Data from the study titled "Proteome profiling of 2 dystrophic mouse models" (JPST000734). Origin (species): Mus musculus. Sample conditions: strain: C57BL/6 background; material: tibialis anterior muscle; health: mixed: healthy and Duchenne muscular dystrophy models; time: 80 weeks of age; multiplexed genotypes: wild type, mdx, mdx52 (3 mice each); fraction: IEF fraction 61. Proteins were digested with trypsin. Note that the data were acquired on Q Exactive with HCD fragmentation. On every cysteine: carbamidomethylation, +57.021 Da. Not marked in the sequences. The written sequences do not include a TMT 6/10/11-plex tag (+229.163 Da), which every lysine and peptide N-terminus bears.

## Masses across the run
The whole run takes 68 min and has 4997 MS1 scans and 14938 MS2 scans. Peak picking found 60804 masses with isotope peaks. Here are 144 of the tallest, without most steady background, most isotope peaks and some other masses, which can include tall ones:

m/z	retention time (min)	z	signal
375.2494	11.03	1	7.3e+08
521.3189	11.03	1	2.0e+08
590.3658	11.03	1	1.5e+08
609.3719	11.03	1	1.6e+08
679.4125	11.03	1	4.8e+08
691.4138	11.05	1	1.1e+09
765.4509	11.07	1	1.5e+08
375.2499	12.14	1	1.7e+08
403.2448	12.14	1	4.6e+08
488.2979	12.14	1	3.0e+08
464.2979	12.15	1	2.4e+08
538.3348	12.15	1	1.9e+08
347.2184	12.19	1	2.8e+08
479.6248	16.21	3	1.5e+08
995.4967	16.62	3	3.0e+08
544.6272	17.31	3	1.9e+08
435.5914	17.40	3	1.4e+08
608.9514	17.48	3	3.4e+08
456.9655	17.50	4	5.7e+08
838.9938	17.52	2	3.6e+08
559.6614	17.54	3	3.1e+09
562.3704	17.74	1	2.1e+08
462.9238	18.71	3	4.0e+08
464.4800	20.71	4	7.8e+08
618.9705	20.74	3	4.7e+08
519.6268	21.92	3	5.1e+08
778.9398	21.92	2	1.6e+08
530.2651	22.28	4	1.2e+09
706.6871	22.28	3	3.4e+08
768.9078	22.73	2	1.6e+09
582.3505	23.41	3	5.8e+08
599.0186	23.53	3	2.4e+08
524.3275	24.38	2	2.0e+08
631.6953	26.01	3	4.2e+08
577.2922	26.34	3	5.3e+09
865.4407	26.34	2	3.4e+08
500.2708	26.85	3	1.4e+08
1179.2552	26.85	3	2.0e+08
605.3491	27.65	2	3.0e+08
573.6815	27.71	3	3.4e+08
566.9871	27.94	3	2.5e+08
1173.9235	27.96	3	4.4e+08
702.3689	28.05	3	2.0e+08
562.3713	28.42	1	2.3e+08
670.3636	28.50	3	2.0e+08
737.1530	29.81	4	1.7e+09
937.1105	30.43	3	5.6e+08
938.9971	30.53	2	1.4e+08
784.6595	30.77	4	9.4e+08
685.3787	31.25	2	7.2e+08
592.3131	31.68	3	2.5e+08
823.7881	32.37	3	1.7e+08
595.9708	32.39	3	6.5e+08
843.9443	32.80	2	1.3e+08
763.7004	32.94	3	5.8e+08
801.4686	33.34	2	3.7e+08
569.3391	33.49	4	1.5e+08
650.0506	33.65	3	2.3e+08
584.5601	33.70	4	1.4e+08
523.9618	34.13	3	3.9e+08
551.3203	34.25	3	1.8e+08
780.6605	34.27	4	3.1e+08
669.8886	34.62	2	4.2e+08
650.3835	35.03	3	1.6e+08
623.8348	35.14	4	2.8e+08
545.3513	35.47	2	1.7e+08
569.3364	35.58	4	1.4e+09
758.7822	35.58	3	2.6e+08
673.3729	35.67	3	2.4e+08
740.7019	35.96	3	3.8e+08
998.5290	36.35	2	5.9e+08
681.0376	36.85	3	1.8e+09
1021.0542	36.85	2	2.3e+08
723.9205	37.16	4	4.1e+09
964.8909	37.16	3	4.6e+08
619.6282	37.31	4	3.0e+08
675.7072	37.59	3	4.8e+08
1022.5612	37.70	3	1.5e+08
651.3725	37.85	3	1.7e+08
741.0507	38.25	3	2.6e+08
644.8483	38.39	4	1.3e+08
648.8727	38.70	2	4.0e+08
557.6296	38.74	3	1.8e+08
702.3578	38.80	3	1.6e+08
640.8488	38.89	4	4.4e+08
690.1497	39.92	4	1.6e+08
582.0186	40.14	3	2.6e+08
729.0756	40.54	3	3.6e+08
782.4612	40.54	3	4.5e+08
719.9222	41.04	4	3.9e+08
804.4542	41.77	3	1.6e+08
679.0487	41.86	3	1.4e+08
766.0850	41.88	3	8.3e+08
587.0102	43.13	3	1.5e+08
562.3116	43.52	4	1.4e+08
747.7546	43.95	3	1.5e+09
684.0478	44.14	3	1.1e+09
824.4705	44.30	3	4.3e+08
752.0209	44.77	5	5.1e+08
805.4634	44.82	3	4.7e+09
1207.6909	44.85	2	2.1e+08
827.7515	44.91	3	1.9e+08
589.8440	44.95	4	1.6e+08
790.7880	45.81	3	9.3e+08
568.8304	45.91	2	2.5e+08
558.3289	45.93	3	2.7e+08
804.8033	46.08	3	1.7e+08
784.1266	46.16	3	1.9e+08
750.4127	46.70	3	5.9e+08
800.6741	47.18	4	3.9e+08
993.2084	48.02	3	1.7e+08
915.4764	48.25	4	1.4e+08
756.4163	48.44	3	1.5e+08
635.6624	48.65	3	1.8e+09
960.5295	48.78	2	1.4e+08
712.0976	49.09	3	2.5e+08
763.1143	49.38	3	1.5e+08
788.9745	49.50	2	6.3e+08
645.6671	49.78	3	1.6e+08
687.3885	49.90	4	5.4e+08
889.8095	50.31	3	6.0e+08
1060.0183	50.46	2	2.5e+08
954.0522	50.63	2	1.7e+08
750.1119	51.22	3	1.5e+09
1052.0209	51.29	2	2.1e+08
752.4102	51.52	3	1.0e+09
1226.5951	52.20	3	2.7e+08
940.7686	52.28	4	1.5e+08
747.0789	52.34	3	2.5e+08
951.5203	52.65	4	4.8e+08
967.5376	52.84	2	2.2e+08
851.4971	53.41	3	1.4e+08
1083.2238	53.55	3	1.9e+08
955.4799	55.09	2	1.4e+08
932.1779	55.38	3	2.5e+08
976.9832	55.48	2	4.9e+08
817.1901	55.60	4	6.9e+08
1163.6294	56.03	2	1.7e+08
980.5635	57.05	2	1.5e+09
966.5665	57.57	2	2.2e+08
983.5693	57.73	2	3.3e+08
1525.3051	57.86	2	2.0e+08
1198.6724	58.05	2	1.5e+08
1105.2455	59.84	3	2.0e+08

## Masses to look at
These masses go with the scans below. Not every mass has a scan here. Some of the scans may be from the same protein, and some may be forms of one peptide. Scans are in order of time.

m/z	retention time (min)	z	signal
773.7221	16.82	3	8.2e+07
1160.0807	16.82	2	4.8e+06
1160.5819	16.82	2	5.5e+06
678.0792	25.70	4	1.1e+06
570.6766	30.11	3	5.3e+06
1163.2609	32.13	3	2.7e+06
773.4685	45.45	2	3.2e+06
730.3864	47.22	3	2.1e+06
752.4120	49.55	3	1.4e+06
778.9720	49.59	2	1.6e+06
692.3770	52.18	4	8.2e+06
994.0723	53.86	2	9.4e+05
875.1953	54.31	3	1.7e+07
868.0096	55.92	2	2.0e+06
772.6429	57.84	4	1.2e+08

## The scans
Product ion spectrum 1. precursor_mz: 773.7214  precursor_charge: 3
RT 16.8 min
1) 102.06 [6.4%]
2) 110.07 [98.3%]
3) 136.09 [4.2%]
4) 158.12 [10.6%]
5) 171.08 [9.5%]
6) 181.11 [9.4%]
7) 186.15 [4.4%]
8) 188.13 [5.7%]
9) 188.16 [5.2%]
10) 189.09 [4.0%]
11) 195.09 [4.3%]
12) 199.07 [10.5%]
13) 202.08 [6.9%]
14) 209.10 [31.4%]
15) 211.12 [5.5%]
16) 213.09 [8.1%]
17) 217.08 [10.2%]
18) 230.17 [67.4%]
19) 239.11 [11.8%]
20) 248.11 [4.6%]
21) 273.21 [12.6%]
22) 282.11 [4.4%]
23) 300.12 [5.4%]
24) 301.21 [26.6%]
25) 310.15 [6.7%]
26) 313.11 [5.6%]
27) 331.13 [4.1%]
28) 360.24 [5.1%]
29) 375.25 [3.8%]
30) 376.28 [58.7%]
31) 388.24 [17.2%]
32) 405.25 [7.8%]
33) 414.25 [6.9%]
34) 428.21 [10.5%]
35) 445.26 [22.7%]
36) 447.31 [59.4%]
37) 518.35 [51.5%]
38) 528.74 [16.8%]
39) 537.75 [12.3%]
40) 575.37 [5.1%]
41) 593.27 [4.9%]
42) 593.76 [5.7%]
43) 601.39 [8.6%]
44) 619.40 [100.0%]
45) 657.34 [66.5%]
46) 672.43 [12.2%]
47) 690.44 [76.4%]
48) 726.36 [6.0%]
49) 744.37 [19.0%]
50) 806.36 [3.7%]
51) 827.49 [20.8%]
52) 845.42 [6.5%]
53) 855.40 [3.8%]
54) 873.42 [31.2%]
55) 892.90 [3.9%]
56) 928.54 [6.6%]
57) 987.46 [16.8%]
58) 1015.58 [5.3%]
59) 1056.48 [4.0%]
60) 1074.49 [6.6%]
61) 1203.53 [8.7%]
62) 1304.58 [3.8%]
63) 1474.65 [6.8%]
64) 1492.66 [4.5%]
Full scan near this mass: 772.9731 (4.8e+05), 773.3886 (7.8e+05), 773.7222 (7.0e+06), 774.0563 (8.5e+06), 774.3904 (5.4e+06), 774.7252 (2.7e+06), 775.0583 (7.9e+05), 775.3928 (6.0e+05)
Interpretation: ASGPDSENSETSTHATAAK - 99%
Matched peaks: imm(E) at 102.06, imm(H) at 110.07, internal TS-H2O at 171.08, internal HA-CO at 181.11, internal TS at 189.09, internal SE-H2O at 199.07, internal NS at 202.08, internal HA at 209.10, internal TH-CO at 211.12, internal PD at 213.09, internal SE at 217.08, intact tag at 230.17, internal TH at 239.11, a1 at 273.21, internal PDS-H2O at 282.11, internal PDS at 300.12, b1 at 301.21, internal THA at 310.15, internal SEN-H2O at 313.11, internal SEN at 331.13, a2 at 360.24, y1 at 376.28, b2 at 388.24, y6-H2O 2+ at 405.25, y6 2+ at 414.25, b3 at 445.26, y2 at 447.31, y3 at 518.35, y4-H2O at 601.39, y4 at 619.40, b5 at 657.34, y5-H2O at 672.43, y5 at 690.44, b6-H2O at 726.36, b6 at 744.37, b14-H2O 2+ at 806.36, y6 at 827.49, a7 at 845.42, b7-H2O at 855.40, b7 at 873.42, y7 at 928.54, b8 at 987.46, y8 at 1015.58, b9-H2O at 1056.48, b9 at 1074.49, b10 at 1203.53, b11 at 1304.58, b13-H2O at 1474.65, b13 at 1492.66

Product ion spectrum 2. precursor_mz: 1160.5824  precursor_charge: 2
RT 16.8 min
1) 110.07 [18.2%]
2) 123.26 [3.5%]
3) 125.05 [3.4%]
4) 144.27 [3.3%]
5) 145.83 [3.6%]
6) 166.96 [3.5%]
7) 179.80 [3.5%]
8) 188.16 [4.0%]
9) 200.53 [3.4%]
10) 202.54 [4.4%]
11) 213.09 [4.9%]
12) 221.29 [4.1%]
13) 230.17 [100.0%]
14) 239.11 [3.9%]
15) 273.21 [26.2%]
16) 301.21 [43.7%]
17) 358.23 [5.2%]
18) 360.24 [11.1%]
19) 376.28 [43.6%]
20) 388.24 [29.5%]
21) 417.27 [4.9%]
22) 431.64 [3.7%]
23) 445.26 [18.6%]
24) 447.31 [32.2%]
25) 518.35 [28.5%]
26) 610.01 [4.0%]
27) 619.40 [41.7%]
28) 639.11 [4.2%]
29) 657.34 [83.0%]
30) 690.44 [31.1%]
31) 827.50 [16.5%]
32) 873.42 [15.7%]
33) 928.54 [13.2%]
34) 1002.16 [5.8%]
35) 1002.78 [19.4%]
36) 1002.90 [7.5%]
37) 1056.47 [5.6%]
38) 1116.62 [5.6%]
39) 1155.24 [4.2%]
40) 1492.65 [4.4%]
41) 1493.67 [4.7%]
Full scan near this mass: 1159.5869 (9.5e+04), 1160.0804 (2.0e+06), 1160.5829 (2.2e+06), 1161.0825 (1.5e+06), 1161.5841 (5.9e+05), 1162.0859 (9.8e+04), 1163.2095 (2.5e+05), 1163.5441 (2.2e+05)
Interpretation: ASGPDSENSETSTHATAAK as its M+1 isotope - 99%
Matched peaks: imm(H) at 110.07, internal PD at 213.09, intact tag at 230.17, internal TH at 239.11, a1 at 273.21, b1 at 301.21, a2 at 360.24, y1 at 376.28, b2 at 388.24, a3 at 417.27, b3 at 445.26, y2 at 447.31, y3 at 518.35, y4 at 619.40, b5 at 657.34, y5 at 690.44, y6 at 827.50, b7 at 873.42, y7 at 928.54, y9 at 1116.62, b13 at 1492.65, b13 M+1 at 1493.67

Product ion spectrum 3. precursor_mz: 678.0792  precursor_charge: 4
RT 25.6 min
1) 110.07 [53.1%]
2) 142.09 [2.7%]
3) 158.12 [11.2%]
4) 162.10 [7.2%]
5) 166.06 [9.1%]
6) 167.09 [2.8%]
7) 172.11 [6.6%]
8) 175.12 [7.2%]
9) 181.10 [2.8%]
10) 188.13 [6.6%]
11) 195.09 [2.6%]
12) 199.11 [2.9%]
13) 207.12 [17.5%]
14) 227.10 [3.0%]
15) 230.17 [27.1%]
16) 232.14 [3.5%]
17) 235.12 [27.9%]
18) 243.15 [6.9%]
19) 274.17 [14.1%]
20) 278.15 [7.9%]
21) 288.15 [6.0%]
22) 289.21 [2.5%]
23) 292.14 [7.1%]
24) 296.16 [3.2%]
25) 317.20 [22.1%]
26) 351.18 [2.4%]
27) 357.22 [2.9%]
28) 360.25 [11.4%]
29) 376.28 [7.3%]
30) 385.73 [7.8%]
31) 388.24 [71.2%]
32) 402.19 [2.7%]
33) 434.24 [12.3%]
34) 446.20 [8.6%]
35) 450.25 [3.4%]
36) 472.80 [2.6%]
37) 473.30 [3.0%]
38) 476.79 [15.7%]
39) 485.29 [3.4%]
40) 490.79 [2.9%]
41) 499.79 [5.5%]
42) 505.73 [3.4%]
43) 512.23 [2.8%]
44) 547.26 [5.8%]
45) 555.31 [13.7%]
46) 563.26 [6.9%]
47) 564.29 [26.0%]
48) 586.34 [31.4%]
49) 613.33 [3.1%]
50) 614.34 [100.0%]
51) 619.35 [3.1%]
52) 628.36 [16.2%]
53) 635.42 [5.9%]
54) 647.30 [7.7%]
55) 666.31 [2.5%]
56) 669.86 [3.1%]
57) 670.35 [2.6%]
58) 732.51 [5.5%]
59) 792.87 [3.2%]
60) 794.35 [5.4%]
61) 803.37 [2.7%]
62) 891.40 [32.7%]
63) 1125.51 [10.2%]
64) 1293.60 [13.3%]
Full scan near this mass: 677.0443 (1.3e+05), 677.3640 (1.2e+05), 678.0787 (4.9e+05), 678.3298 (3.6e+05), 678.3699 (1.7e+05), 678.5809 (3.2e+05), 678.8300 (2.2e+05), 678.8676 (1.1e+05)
Interpretation: SAPEPPTESPGHPAPHPDDNAFGR - 99%
Matched peaks: imm(H) at 110.07, internal GH-CO at 167.09, y1 at 175.12, internal PT-H2O at 181.10, internal GH at 195.09, internal PT at 199.11, internal HP-CO at 207.12, internal PE at 227.10, intact tag at 230.17, y2 at 232.14, internal HP at 235.12, internal PPT-H2O at 278.15, a1 at 289.21, internal PGH at 292.14, internal PPT at 296.16, b1 at 317.20, a2 at 360.25, b2 at 388.24, y8 2+ at 446.20, y4 at 450.25, b3 at 485.29, y9-H2O 2+ at 505.73, internal PPTES at 512.23, y5-NH3 at 547.26, y10 2+ at 563.26, y5 at 564.29, a4 at 586.34, b4 at 614.34, y12 2+ at 647.30, y15 2+ at 792.87, y7 at 794.35, y8 at 891.40, y10 at 1125.51, y12 at 1293.60

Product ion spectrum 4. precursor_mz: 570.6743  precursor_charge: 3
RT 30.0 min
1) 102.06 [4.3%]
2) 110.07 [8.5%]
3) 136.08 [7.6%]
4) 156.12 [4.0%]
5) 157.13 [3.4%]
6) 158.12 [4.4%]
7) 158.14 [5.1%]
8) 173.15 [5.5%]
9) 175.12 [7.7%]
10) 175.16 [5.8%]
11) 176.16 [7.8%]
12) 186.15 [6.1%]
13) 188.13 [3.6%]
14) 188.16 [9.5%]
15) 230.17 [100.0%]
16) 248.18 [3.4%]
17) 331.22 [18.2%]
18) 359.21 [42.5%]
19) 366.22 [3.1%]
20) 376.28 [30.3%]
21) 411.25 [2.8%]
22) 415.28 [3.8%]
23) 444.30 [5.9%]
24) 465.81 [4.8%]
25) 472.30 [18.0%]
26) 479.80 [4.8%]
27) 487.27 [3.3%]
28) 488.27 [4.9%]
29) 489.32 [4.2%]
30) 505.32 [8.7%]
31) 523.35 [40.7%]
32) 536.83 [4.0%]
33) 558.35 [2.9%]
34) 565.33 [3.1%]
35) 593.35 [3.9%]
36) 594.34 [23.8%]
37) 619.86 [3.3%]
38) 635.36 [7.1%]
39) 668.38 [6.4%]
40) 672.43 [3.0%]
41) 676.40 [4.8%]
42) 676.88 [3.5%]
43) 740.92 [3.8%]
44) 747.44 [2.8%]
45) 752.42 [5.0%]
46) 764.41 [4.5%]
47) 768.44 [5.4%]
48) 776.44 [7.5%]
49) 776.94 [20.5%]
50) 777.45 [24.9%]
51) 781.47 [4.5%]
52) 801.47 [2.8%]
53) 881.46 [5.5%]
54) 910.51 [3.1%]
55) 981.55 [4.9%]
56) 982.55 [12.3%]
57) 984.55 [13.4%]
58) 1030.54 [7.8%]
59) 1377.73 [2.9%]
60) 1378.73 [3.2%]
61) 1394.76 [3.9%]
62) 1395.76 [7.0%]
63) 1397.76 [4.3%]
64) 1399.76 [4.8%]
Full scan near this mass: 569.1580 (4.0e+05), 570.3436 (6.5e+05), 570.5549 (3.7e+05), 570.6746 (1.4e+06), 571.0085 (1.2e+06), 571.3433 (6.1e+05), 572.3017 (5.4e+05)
Interpretation: EIKENDFK - 99%
Matched peaks: imm(E) at 102.06, intact tag at 230.17, a1 at 331.22, b1 at 359.21, y1 at 376.28, b3 2+ at 415.28, a2 at 444.30, b2 at 472.30, b4 2+ at 479.80, y2 at 523.35, b5 2+ at 536.83, b6 2+ at 594.34, y6 2+ at 619.86, y7 2+ at 676.40, y4 at 752.42, y5 at 881.46

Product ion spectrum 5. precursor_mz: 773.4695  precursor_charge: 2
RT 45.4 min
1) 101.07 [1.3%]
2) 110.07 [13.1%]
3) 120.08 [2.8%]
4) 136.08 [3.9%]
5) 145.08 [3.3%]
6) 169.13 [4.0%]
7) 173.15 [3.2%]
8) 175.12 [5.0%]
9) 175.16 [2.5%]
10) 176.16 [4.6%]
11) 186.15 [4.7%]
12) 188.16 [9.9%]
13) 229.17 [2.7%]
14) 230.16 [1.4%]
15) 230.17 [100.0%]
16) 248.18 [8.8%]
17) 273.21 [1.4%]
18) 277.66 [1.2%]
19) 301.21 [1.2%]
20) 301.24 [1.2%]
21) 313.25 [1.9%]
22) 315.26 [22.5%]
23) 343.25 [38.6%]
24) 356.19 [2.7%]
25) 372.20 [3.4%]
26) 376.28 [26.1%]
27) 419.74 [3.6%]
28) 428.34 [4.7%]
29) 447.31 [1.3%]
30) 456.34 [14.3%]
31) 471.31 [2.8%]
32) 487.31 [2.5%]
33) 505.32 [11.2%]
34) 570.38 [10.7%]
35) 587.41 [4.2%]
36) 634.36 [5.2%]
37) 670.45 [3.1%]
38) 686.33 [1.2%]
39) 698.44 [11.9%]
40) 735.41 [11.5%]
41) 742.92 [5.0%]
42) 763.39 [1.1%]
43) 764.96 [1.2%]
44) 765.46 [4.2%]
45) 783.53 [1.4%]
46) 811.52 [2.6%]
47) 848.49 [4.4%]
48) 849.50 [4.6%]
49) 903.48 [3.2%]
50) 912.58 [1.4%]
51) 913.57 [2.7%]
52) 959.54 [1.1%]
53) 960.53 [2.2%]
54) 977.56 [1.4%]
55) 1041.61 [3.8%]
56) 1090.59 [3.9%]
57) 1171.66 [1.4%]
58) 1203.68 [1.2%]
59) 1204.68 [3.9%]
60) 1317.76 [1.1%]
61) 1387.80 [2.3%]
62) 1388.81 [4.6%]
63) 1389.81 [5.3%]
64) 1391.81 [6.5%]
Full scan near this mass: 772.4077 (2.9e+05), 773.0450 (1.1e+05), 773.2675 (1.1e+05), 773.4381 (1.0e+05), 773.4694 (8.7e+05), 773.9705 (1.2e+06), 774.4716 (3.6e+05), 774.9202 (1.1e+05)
Interpretation: LINQLTEEK - 99%
Matched peaks: imm(Q) at 101.07, intact tag at 230.17, a1 at 315.26, b1 at 343.25, internal INQ at 356.19, y1 at 376.28, a2 at 428.34, b2 at 456.34, y2-H2O at 487.31, y2 at 505.32, b3 at 570.38, y3 at 634.36, a4 at 670.45, b4 at 698.44, y4 at 735.41, precursor-NH3 2+ at 764.96, a5 at 783.53, b5 at 811.52, y5 at 848.49, y5 M+1 at 849.50, b6 at 912.58, b7 at 1041.61, y7 at 1090.59, y8 at 1203.68

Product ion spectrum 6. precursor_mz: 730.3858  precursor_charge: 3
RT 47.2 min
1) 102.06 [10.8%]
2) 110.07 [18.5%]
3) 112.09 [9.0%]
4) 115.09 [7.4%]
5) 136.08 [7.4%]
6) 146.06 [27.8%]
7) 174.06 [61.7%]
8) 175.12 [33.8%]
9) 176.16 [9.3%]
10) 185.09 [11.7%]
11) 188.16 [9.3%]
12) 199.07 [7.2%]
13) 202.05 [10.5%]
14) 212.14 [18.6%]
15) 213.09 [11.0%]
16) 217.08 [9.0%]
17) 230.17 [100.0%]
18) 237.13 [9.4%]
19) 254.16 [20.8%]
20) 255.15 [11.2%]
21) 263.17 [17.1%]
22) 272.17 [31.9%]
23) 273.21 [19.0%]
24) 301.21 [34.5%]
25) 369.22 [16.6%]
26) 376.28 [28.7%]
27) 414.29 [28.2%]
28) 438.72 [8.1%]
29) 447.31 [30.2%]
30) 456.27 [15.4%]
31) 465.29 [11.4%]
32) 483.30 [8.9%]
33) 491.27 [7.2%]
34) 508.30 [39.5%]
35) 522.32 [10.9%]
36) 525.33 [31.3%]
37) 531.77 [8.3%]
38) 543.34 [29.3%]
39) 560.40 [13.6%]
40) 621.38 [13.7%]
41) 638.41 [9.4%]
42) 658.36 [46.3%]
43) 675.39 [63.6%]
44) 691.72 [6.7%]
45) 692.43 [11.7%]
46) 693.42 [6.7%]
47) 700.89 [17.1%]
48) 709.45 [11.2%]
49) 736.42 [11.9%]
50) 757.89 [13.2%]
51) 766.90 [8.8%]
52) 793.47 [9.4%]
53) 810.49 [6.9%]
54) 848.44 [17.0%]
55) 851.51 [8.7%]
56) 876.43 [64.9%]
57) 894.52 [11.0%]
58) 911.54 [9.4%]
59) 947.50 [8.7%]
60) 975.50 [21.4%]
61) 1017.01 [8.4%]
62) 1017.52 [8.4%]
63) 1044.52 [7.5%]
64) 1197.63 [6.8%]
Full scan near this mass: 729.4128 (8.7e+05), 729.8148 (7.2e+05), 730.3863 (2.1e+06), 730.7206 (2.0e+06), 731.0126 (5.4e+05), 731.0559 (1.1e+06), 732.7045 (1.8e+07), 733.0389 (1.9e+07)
Interpretation: ALEDW(diox)VSSETTALPRPR - 90%
Matched peaks: imm(E) at 102.06, imm(R-NH3) at 112.09, y1 at 175.12, internal SE-H2O at 199.07, internal SE at 217.08, intact tag at 230.17, y2-H2O at 254.16, y2-NH3 at 255.15, y4 2+ at 263.17, y2 at 272.17, a1 at 273.21, b1 at 301.21, b2 at 414.29, y8 2+ at 456.27, y4-NH3 at 508.30, y4 at 525.33, b3 at 543.34, y5-NH3 at 621.38, y5 at 638.41, b4 at 658.36, y6-NH3 at 692.43, y6 at 709.45, y13-NH3 2+ at 757.89, y7-NH3 at 793.47, y7 at 810.49, a5 at 848.44, b5 at 876.43, y8-NH3 at 894.52, y8 at 911.54, a6 at 947.50, b6 at 975.50, b7-H2O at 1044.52, y11-NH3 at 1197.63

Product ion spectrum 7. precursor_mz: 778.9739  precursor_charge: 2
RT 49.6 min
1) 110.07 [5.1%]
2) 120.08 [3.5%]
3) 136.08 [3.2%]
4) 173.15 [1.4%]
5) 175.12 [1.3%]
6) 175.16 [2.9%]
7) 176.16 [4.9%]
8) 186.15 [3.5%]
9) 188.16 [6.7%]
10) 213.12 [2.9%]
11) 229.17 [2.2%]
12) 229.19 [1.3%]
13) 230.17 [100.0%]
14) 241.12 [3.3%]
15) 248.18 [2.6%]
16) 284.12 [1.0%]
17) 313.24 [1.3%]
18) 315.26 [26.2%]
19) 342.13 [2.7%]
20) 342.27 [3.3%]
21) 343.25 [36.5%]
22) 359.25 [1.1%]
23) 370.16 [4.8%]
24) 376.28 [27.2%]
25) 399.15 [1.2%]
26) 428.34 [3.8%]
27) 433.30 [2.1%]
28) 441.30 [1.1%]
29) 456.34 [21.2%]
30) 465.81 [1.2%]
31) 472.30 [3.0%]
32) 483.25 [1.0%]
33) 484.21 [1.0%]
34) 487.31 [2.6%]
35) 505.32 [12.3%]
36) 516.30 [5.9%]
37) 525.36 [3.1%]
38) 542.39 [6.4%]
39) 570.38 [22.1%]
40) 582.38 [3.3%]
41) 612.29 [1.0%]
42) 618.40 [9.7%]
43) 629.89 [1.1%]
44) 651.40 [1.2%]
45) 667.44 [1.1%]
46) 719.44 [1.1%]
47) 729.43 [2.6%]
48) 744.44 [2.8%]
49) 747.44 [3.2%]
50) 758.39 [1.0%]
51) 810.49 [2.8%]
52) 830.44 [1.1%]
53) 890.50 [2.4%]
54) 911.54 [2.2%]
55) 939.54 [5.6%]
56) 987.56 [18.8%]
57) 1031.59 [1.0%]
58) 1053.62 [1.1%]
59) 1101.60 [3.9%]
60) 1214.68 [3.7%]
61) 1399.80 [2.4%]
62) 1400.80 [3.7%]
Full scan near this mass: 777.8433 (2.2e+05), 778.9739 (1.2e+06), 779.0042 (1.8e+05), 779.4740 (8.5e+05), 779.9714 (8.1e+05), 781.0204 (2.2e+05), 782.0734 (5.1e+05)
Interpretation: ILNPE(me)EIEK - 90%
Matched peaks: internal PE(me)-CO at 213.12, intact tag at 230.17, internal PE(me) at 241.12, a1 at 315.26, b1 at 343.25, y1-NH3 at 359.25, internal PE(me)E at 370.16, y1 at 376.28, a2 at 428.34, b2 at 456.34, internal PE(me)EI at 483.25, internal NPE(me)E at 484.21, y2-H2O at 487.31, y2 at 505.32, a3 at 542.39, b3 at 570.38, internal PE(me)EIE at 612.29, y3 at 618.40, b4 at 667.44, y4-H2O at 729.43, y4 at 747.44, b5 at 810.49, y5 at 890.50, a6 at 911.54, b6 at 939.54, y6 at 987.56, y7 at 1101.60, y8 at 1214.68

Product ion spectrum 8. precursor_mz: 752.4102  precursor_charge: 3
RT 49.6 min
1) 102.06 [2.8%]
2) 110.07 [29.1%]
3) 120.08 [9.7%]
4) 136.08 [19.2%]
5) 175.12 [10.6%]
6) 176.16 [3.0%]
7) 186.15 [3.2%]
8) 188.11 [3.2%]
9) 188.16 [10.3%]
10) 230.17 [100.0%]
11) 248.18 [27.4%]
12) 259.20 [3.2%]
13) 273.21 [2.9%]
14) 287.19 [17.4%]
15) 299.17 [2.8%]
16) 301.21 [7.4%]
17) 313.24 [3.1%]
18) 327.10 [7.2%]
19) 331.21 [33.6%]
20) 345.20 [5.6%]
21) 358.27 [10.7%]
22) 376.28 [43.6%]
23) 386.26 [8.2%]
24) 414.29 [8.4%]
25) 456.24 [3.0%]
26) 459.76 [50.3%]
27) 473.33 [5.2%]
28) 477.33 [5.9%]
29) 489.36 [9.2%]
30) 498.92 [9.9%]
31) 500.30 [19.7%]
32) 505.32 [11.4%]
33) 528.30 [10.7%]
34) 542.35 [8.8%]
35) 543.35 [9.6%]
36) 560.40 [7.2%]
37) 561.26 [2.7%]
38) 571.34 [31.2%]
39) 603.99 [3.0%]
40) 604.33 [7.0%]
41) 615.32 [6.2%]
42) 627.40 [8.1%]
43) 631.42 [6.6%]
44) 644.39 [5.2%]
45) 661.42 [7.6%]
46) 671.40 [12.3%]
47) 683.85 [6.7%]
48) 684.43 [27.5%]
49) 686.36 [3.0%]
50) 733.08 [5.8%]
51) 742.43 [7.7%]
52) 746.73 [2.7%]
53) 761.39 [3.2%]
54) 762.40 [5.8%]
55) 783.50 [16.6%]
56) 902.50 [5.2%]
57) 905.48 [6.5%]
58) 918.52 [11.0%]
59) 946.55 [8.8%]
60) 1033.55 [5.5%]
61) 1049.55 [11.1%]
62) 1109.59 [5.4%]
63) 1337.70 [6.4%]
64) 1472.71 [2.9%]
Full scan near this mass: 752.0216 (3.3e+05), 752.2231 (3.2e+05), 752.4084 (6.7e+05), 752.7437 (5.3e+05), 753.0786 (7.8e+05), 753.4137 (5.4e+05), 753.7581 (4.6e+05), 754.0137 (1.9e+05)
Interpretation: GVNAIVYM(diox)IDAADREK - 90%
Matched peaks: imm(E) at 102.06, imm(Y) at 136.08, intact tag at 230.17, a1 at 259.20, b1 at 287.19, internal NAI at 299.17, internal YM(diox) at 327.10, y3 2+ at 331.21, a2 at 358.27, y1 at 376.28, b2 at 386.26, y6 2+ at 459.76, b3 at 500.30, y2 at 505.32, a4 at 543.35, b4 at 571.34, y3-NH3 at 644.39, y3 at 661.42, b5 at 684.43, precursor-NH3 3+ at 746.73, b6 at 783.50, y6 at 918.52, b7 at 946.55, y7 at 1033.55, b8 at 1109.59, b10 at 1337.70

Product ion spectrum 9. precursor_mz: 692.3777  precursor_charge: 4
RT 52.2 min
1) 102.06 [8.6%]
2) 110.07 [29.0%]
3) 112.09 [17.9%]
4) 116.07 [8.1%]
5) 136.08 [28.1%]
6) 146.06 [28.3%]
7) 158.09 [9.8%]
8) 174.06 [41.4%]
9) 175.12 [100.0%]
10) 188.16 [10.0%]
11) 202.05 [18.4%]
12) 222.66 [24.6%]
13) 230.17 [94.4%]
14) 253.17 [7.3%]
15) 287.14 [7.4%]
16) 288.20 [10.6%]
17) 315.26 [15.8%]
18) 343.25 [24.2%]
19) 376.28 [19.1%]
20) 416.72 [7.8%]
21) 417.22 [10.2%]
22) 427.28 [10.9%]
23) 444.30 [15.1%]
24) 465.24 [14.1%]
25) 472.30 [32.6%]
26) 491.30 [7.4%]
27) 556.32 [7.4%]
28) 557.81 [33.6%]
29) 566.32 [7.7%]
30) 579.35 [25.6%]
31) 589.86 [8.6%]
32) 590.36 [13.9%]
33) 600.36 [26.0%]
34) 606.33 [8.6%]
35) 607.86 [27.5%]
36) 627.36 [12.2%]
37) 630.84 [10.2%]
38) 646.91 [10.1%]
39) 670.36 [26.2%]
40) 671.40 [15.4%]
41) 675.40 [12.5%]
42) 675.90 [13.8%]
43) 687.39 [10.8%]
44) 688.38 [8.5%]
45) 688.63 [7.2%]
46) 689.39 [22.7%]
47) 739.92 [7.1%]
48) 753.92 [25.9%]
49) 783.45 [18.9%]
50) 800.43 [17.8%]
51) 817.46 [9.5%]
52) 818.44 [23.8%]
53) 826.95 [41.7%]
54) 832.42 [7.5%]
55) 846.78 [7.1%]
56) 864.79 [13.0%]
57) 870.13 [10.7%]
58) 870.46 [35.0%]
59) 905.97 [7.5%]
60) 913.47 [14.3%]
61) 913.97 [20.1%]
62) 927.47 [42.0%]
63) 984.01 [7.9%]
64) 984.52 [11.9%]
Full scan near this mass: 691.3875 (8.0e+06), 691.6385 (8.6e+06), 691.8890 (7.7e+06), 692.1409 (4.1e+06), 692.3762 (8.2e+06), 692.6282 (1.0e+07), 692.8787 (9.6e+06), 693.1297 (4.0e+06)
Interpretation: LEQAEKGYEEW(diox)LLNEIRR - 90%
Matched peaks: imm(E) at 102.06, imm(R-NH3) at 112.09, imm(Y) at 136.08, y1-NH3 at 158.09, y1 at 175.12, y3 2+ at 222.66, intact tag at 230.17, a1 at 315.26, b1 at 343.25, y3-NH3 at 427.28, y3 at 444.30, b2 at 472.30, y4-NH3 at 556.32, y8-NH3 2+ at 557.81, y8 2+ at 566.32, b6 2+ at 579.35, b3 at 600.36, b7 2+ at 607.86, y9 2+ at 630.84, y5-NH3 at 670.36, b4 at 671.40, y5 at 687.39, b8 2+ at 689.39, b9 2+ at 753.92, y6-NH3 at 783.45, b5 at 800.43, b10 2+ at 818.44, b11 2+ at 927.47, b12 2+ at 984.01, b12 2+ M+1 at 984.52

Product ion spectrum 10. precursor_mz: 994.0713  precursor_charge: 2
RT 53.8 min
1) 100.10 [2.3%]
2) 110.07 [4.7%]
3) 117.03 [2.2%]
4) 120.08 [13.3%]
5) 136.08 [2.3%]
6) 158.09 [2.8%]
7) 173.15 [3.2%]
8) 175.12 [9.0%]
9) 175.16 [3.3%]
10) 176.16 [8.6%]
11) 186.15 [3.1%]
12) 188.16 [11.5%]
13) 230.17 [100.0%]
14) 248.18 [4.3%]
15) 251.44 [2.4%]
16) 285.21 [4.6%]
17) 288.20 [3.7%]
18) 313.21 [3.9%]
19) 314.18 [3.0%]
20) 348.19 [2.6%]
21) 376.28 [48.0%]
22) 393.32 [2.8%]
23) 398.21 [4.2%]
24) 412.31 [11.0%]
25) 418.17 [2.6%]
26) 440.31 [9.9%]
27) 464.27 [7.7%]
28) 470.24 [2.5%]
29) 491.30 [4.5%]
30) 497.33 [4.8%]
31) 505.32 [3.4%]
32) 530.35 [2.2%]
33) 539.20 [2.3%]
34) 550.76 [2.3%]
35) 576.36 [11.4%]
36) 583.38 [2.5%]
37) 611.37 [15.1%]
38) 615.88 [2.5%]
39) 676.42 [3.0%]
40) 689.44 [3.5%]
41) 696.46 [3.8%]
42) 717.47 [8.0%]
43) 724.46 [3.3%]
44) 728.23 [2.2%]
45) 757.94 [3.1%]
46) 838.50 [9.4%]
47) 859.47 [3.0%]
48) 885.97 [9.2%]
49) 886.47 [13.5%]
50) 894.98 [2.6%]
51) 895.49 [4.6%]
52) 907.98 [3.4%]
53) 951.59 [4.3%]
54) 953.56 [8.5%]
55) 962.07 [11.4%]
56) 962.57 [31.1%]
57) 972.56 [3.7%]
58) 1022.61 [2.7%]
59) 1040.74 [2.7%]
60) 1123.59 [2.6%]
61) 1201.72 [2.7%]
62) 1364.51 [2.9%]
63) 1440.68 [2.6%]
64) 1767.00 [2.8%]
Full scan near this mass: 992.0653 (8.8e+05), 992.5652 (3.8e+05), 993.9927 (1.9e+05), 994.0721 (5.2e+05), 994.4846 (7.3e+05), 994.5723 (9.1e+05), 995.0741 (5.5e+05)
Interpretation: PIGNINLAM(ox)EIAEK - 99%
Matched peaks: intact tag at 230.17, y1 at 376.28, a2 at 412.31, b2 at 440.31, b3 at 497.33, y2 at 505.32, y3 at 576.36, a4 at 583.38, b4 at 611.37, y4 at 689.44, a5 at 696.46, b5 at 724.46, b6 at 838.50, b7 at 951.59, precursor-CH4SO 2+ at 962.07, y7-CH4SO at 972.56, b8 at 1022.61

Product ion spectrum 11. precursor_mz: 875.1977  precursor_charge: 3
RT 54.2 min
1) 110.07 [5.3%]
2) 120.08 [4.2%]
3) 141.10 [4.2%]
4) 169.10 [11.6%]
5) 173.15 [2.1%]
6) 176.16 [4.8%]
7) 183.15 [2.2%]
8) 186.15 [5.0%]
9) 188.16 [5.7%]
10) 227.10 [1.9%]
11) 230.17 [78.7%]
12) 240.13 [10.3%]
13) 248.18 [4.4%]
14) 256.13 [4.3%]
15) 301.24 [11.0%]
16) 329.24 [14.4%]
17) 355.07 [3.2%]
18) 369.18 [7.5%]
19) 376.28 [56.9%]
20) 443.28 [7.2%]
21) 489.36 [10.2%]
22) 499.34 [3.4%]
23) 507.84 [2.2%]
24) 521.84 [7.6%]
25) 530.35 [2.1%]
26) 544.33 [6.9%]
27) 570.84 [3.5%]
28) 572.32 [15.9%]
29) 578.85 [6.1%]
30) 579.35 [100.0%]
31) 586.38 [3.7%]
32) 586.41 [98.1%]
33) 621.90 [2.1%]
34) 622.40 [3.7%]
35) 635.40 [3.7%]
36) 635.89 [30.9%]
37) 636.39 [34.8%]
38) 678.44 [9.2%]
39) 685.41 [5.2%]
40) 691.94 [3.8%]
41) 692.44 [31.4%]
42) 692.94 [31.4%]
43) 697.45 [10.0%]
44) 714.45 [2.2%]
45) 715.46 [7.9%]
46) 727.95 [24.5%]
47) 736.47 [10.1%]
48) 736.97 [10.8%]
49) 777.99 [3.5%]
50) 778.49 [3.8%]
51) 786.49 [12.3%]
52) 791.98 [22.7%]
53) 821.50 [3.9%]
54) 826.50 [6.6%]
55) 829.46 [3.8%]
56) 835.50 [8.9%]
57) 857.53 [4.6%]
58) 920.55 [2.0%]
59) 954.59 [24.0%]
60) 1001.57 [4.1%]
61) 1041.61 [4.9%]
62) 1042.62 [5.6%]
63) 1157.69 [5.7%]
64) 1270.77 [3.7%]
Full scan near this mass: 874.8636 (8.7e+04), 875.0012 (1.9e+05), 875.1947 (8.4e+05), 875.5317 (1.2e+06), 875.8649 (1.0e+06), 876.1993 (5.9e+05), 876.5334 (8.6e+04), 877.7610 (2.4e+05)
Interpretation: VNEIKDILAQSPAAEPLK - 99%
Matched peaks: internal PA-CO at 141.10, internal PA at 169.10, internal EP at 227.10, intact tag at 230.17, internal PAA at 240.13, internal SPA at 256.13, a1 at 301.24, b1 at 329.24, internal PAAE at 369.18, y1 at 376.28, b2 at 443.28, y2 at 489.36, b5 2+ at 521.84, a3 at 544.33, b6-NH3 2+ at 570.84, b3 at 572.32, b6 2+ at 579.35, internal IKD at 586.38, y3 at 586.41, b7 2+ at 635.89, b7 2+ M+1 at 636.39, b4 at 685.41, b8 2+ at 692.44, b8 2+ M+1 at 692.94, y4-H2O at 697.45, y4 at 715.46, b9 2+ at 727.95, y5 at 786.49, b10 2+ at 791.98, b11-H2O 2+ at 826.50, b11 2+ at 835.50, y6 at 857.53, y7 at 954.59, y8 at 1041.61, y8 M+1 at 1042.62, b6 at 1157.69, b7 at 1270.77

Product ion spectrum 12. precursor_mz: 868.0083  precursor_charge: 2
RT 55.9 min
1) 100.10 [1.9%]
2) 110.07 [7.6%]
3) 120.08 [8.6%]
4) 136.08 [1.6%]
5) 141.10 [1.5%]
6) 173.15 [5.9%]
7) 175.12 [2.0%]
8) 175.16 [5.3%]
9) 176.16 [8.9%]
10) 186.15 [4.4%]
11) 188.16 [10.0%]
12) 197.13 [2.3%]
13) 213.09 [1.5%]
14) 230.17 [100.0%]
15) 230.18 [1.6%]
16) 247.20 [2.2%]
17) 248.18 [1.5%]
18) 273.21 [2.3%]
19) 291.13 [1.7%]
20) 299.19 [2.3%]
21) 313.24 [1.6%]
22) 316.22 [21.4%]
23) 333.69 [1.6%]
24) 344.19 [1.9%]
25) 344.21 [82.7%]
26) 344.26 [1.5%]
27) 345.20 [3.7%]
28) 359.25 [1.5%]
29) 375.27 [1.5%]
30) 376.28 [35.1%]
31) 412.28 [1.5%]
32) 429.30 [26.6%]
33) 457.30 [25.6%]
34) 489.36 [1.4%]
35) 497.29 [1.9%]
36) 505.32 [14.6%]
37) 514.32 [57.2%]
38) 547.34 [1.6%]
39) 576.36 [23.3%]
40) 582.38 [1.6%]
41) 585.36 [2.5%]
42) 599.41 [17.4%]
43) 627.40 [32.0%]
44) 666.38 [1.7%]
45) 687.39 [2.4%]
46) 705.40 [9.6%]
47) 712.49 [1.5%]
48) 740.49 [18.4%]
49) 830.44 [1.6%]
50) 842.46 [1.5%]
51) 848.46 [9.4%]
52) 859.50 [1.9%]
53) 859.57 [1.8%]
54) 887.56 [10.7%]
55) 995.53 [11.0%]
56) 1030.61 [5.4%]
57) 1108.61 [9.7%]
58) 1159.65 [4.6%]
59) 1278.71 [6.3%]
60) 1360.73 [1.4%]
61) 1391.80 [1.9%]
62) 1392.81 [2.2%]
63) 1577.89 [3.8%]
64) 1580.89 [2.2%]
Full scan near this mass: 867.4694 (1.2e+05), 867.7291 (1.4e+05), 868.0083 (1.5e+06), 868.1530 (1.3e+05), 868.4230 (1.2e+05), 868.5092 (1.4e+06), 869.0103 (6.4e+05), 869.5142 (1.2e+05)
Interpretation: NIGILFE(me)EAEK - 90%
Matched peaks: imm(F) at 120.08, intact tag at 230.17, internal FE(me) at 291.13, a1 at 316.22, b1 at 344.21, y1-NH3 at 359.25, y1 at 376.28, a2 at 429.30, b2 at 457.30, b3-NH3 at 497.29, y2 at 505.32, b3 at 514.32, y3 at 576.36, a4 at 599.41, b4 at 627.40, y4-H2O at 687.39, y4 at 705.40, a5 at 712.49, b5 at 740.49, y5-H2O at 830.44, y5 at 848.46, precursor-NH3 2+ at 859.50, b6 at 887.56, y6 at 995.53, b7 at 1030.61, y7 at 1108.61, b8 at 1159.65, y9 at 1278.71, y10 at 1391.80, y10 M+1 at 1392.81

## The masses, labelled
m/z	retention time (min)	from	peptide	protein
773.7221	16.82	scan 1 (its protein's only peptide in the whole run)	ASGPDSENSETSTHATAAK	Ppp1r12b (rests on one peptide)
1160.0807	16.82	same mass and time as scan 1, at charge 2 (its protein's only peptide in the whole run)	ASGPDSENSETSTHATAAK	Ppp1r12b (rests on one peptide)
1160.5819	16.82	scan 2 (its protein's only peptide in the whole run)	ASGPDSENSETSTHATAAK as its M+1 isotope	Ppp1r12b (rests on one peptide)
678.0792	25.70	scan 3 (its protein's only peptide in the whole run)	SAPEPPTESPGHPAPHPDDNAFGR	Prickle3 (rests on one peptide)
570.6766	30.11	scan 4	EIKENDFK	Aspn
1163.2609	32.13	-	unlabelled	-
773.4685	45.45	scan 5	LINQLTEEK	Akap9
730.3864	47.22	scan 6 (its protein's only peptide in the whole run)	ALEDW(diox)VSSETTALPRPR	Dcaf8 (rests on one peptide)
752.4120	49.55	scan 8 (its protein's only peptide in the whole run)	GVNAIVYM(diox)IDAADREK	Arl8b (rests on one peptide)
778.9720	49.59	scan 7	ILNPE(me)EIEK	Psma7
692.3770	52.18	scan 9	LEQAEKGYEEW(diox)LLNEIRR	Actn2 (or a close relative)
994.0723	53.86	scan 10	PIGNINLAM(ox)EIAEK	Actn2
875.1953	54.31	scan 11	VNEIKDILAQSPAAEPLK	Lamb1
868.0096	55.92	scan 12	NIGILFE(me)EAEK	Lamb1
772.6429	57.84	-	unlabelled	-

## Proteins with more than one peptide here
- Scans 9 and 10: 2 peptides of Alpha-actinin-2 (Actn2, Q9JI91). These scans cover residues 208-221 and 378-395 of its 894 residues. 1 of the peptides could also come from a close relative.
- Scans 11 and 12: 2 peptides of Laminin subunit beta-1 (Lamb1, P02469). These scans cover residues 1227-1255 of its 1786 residues.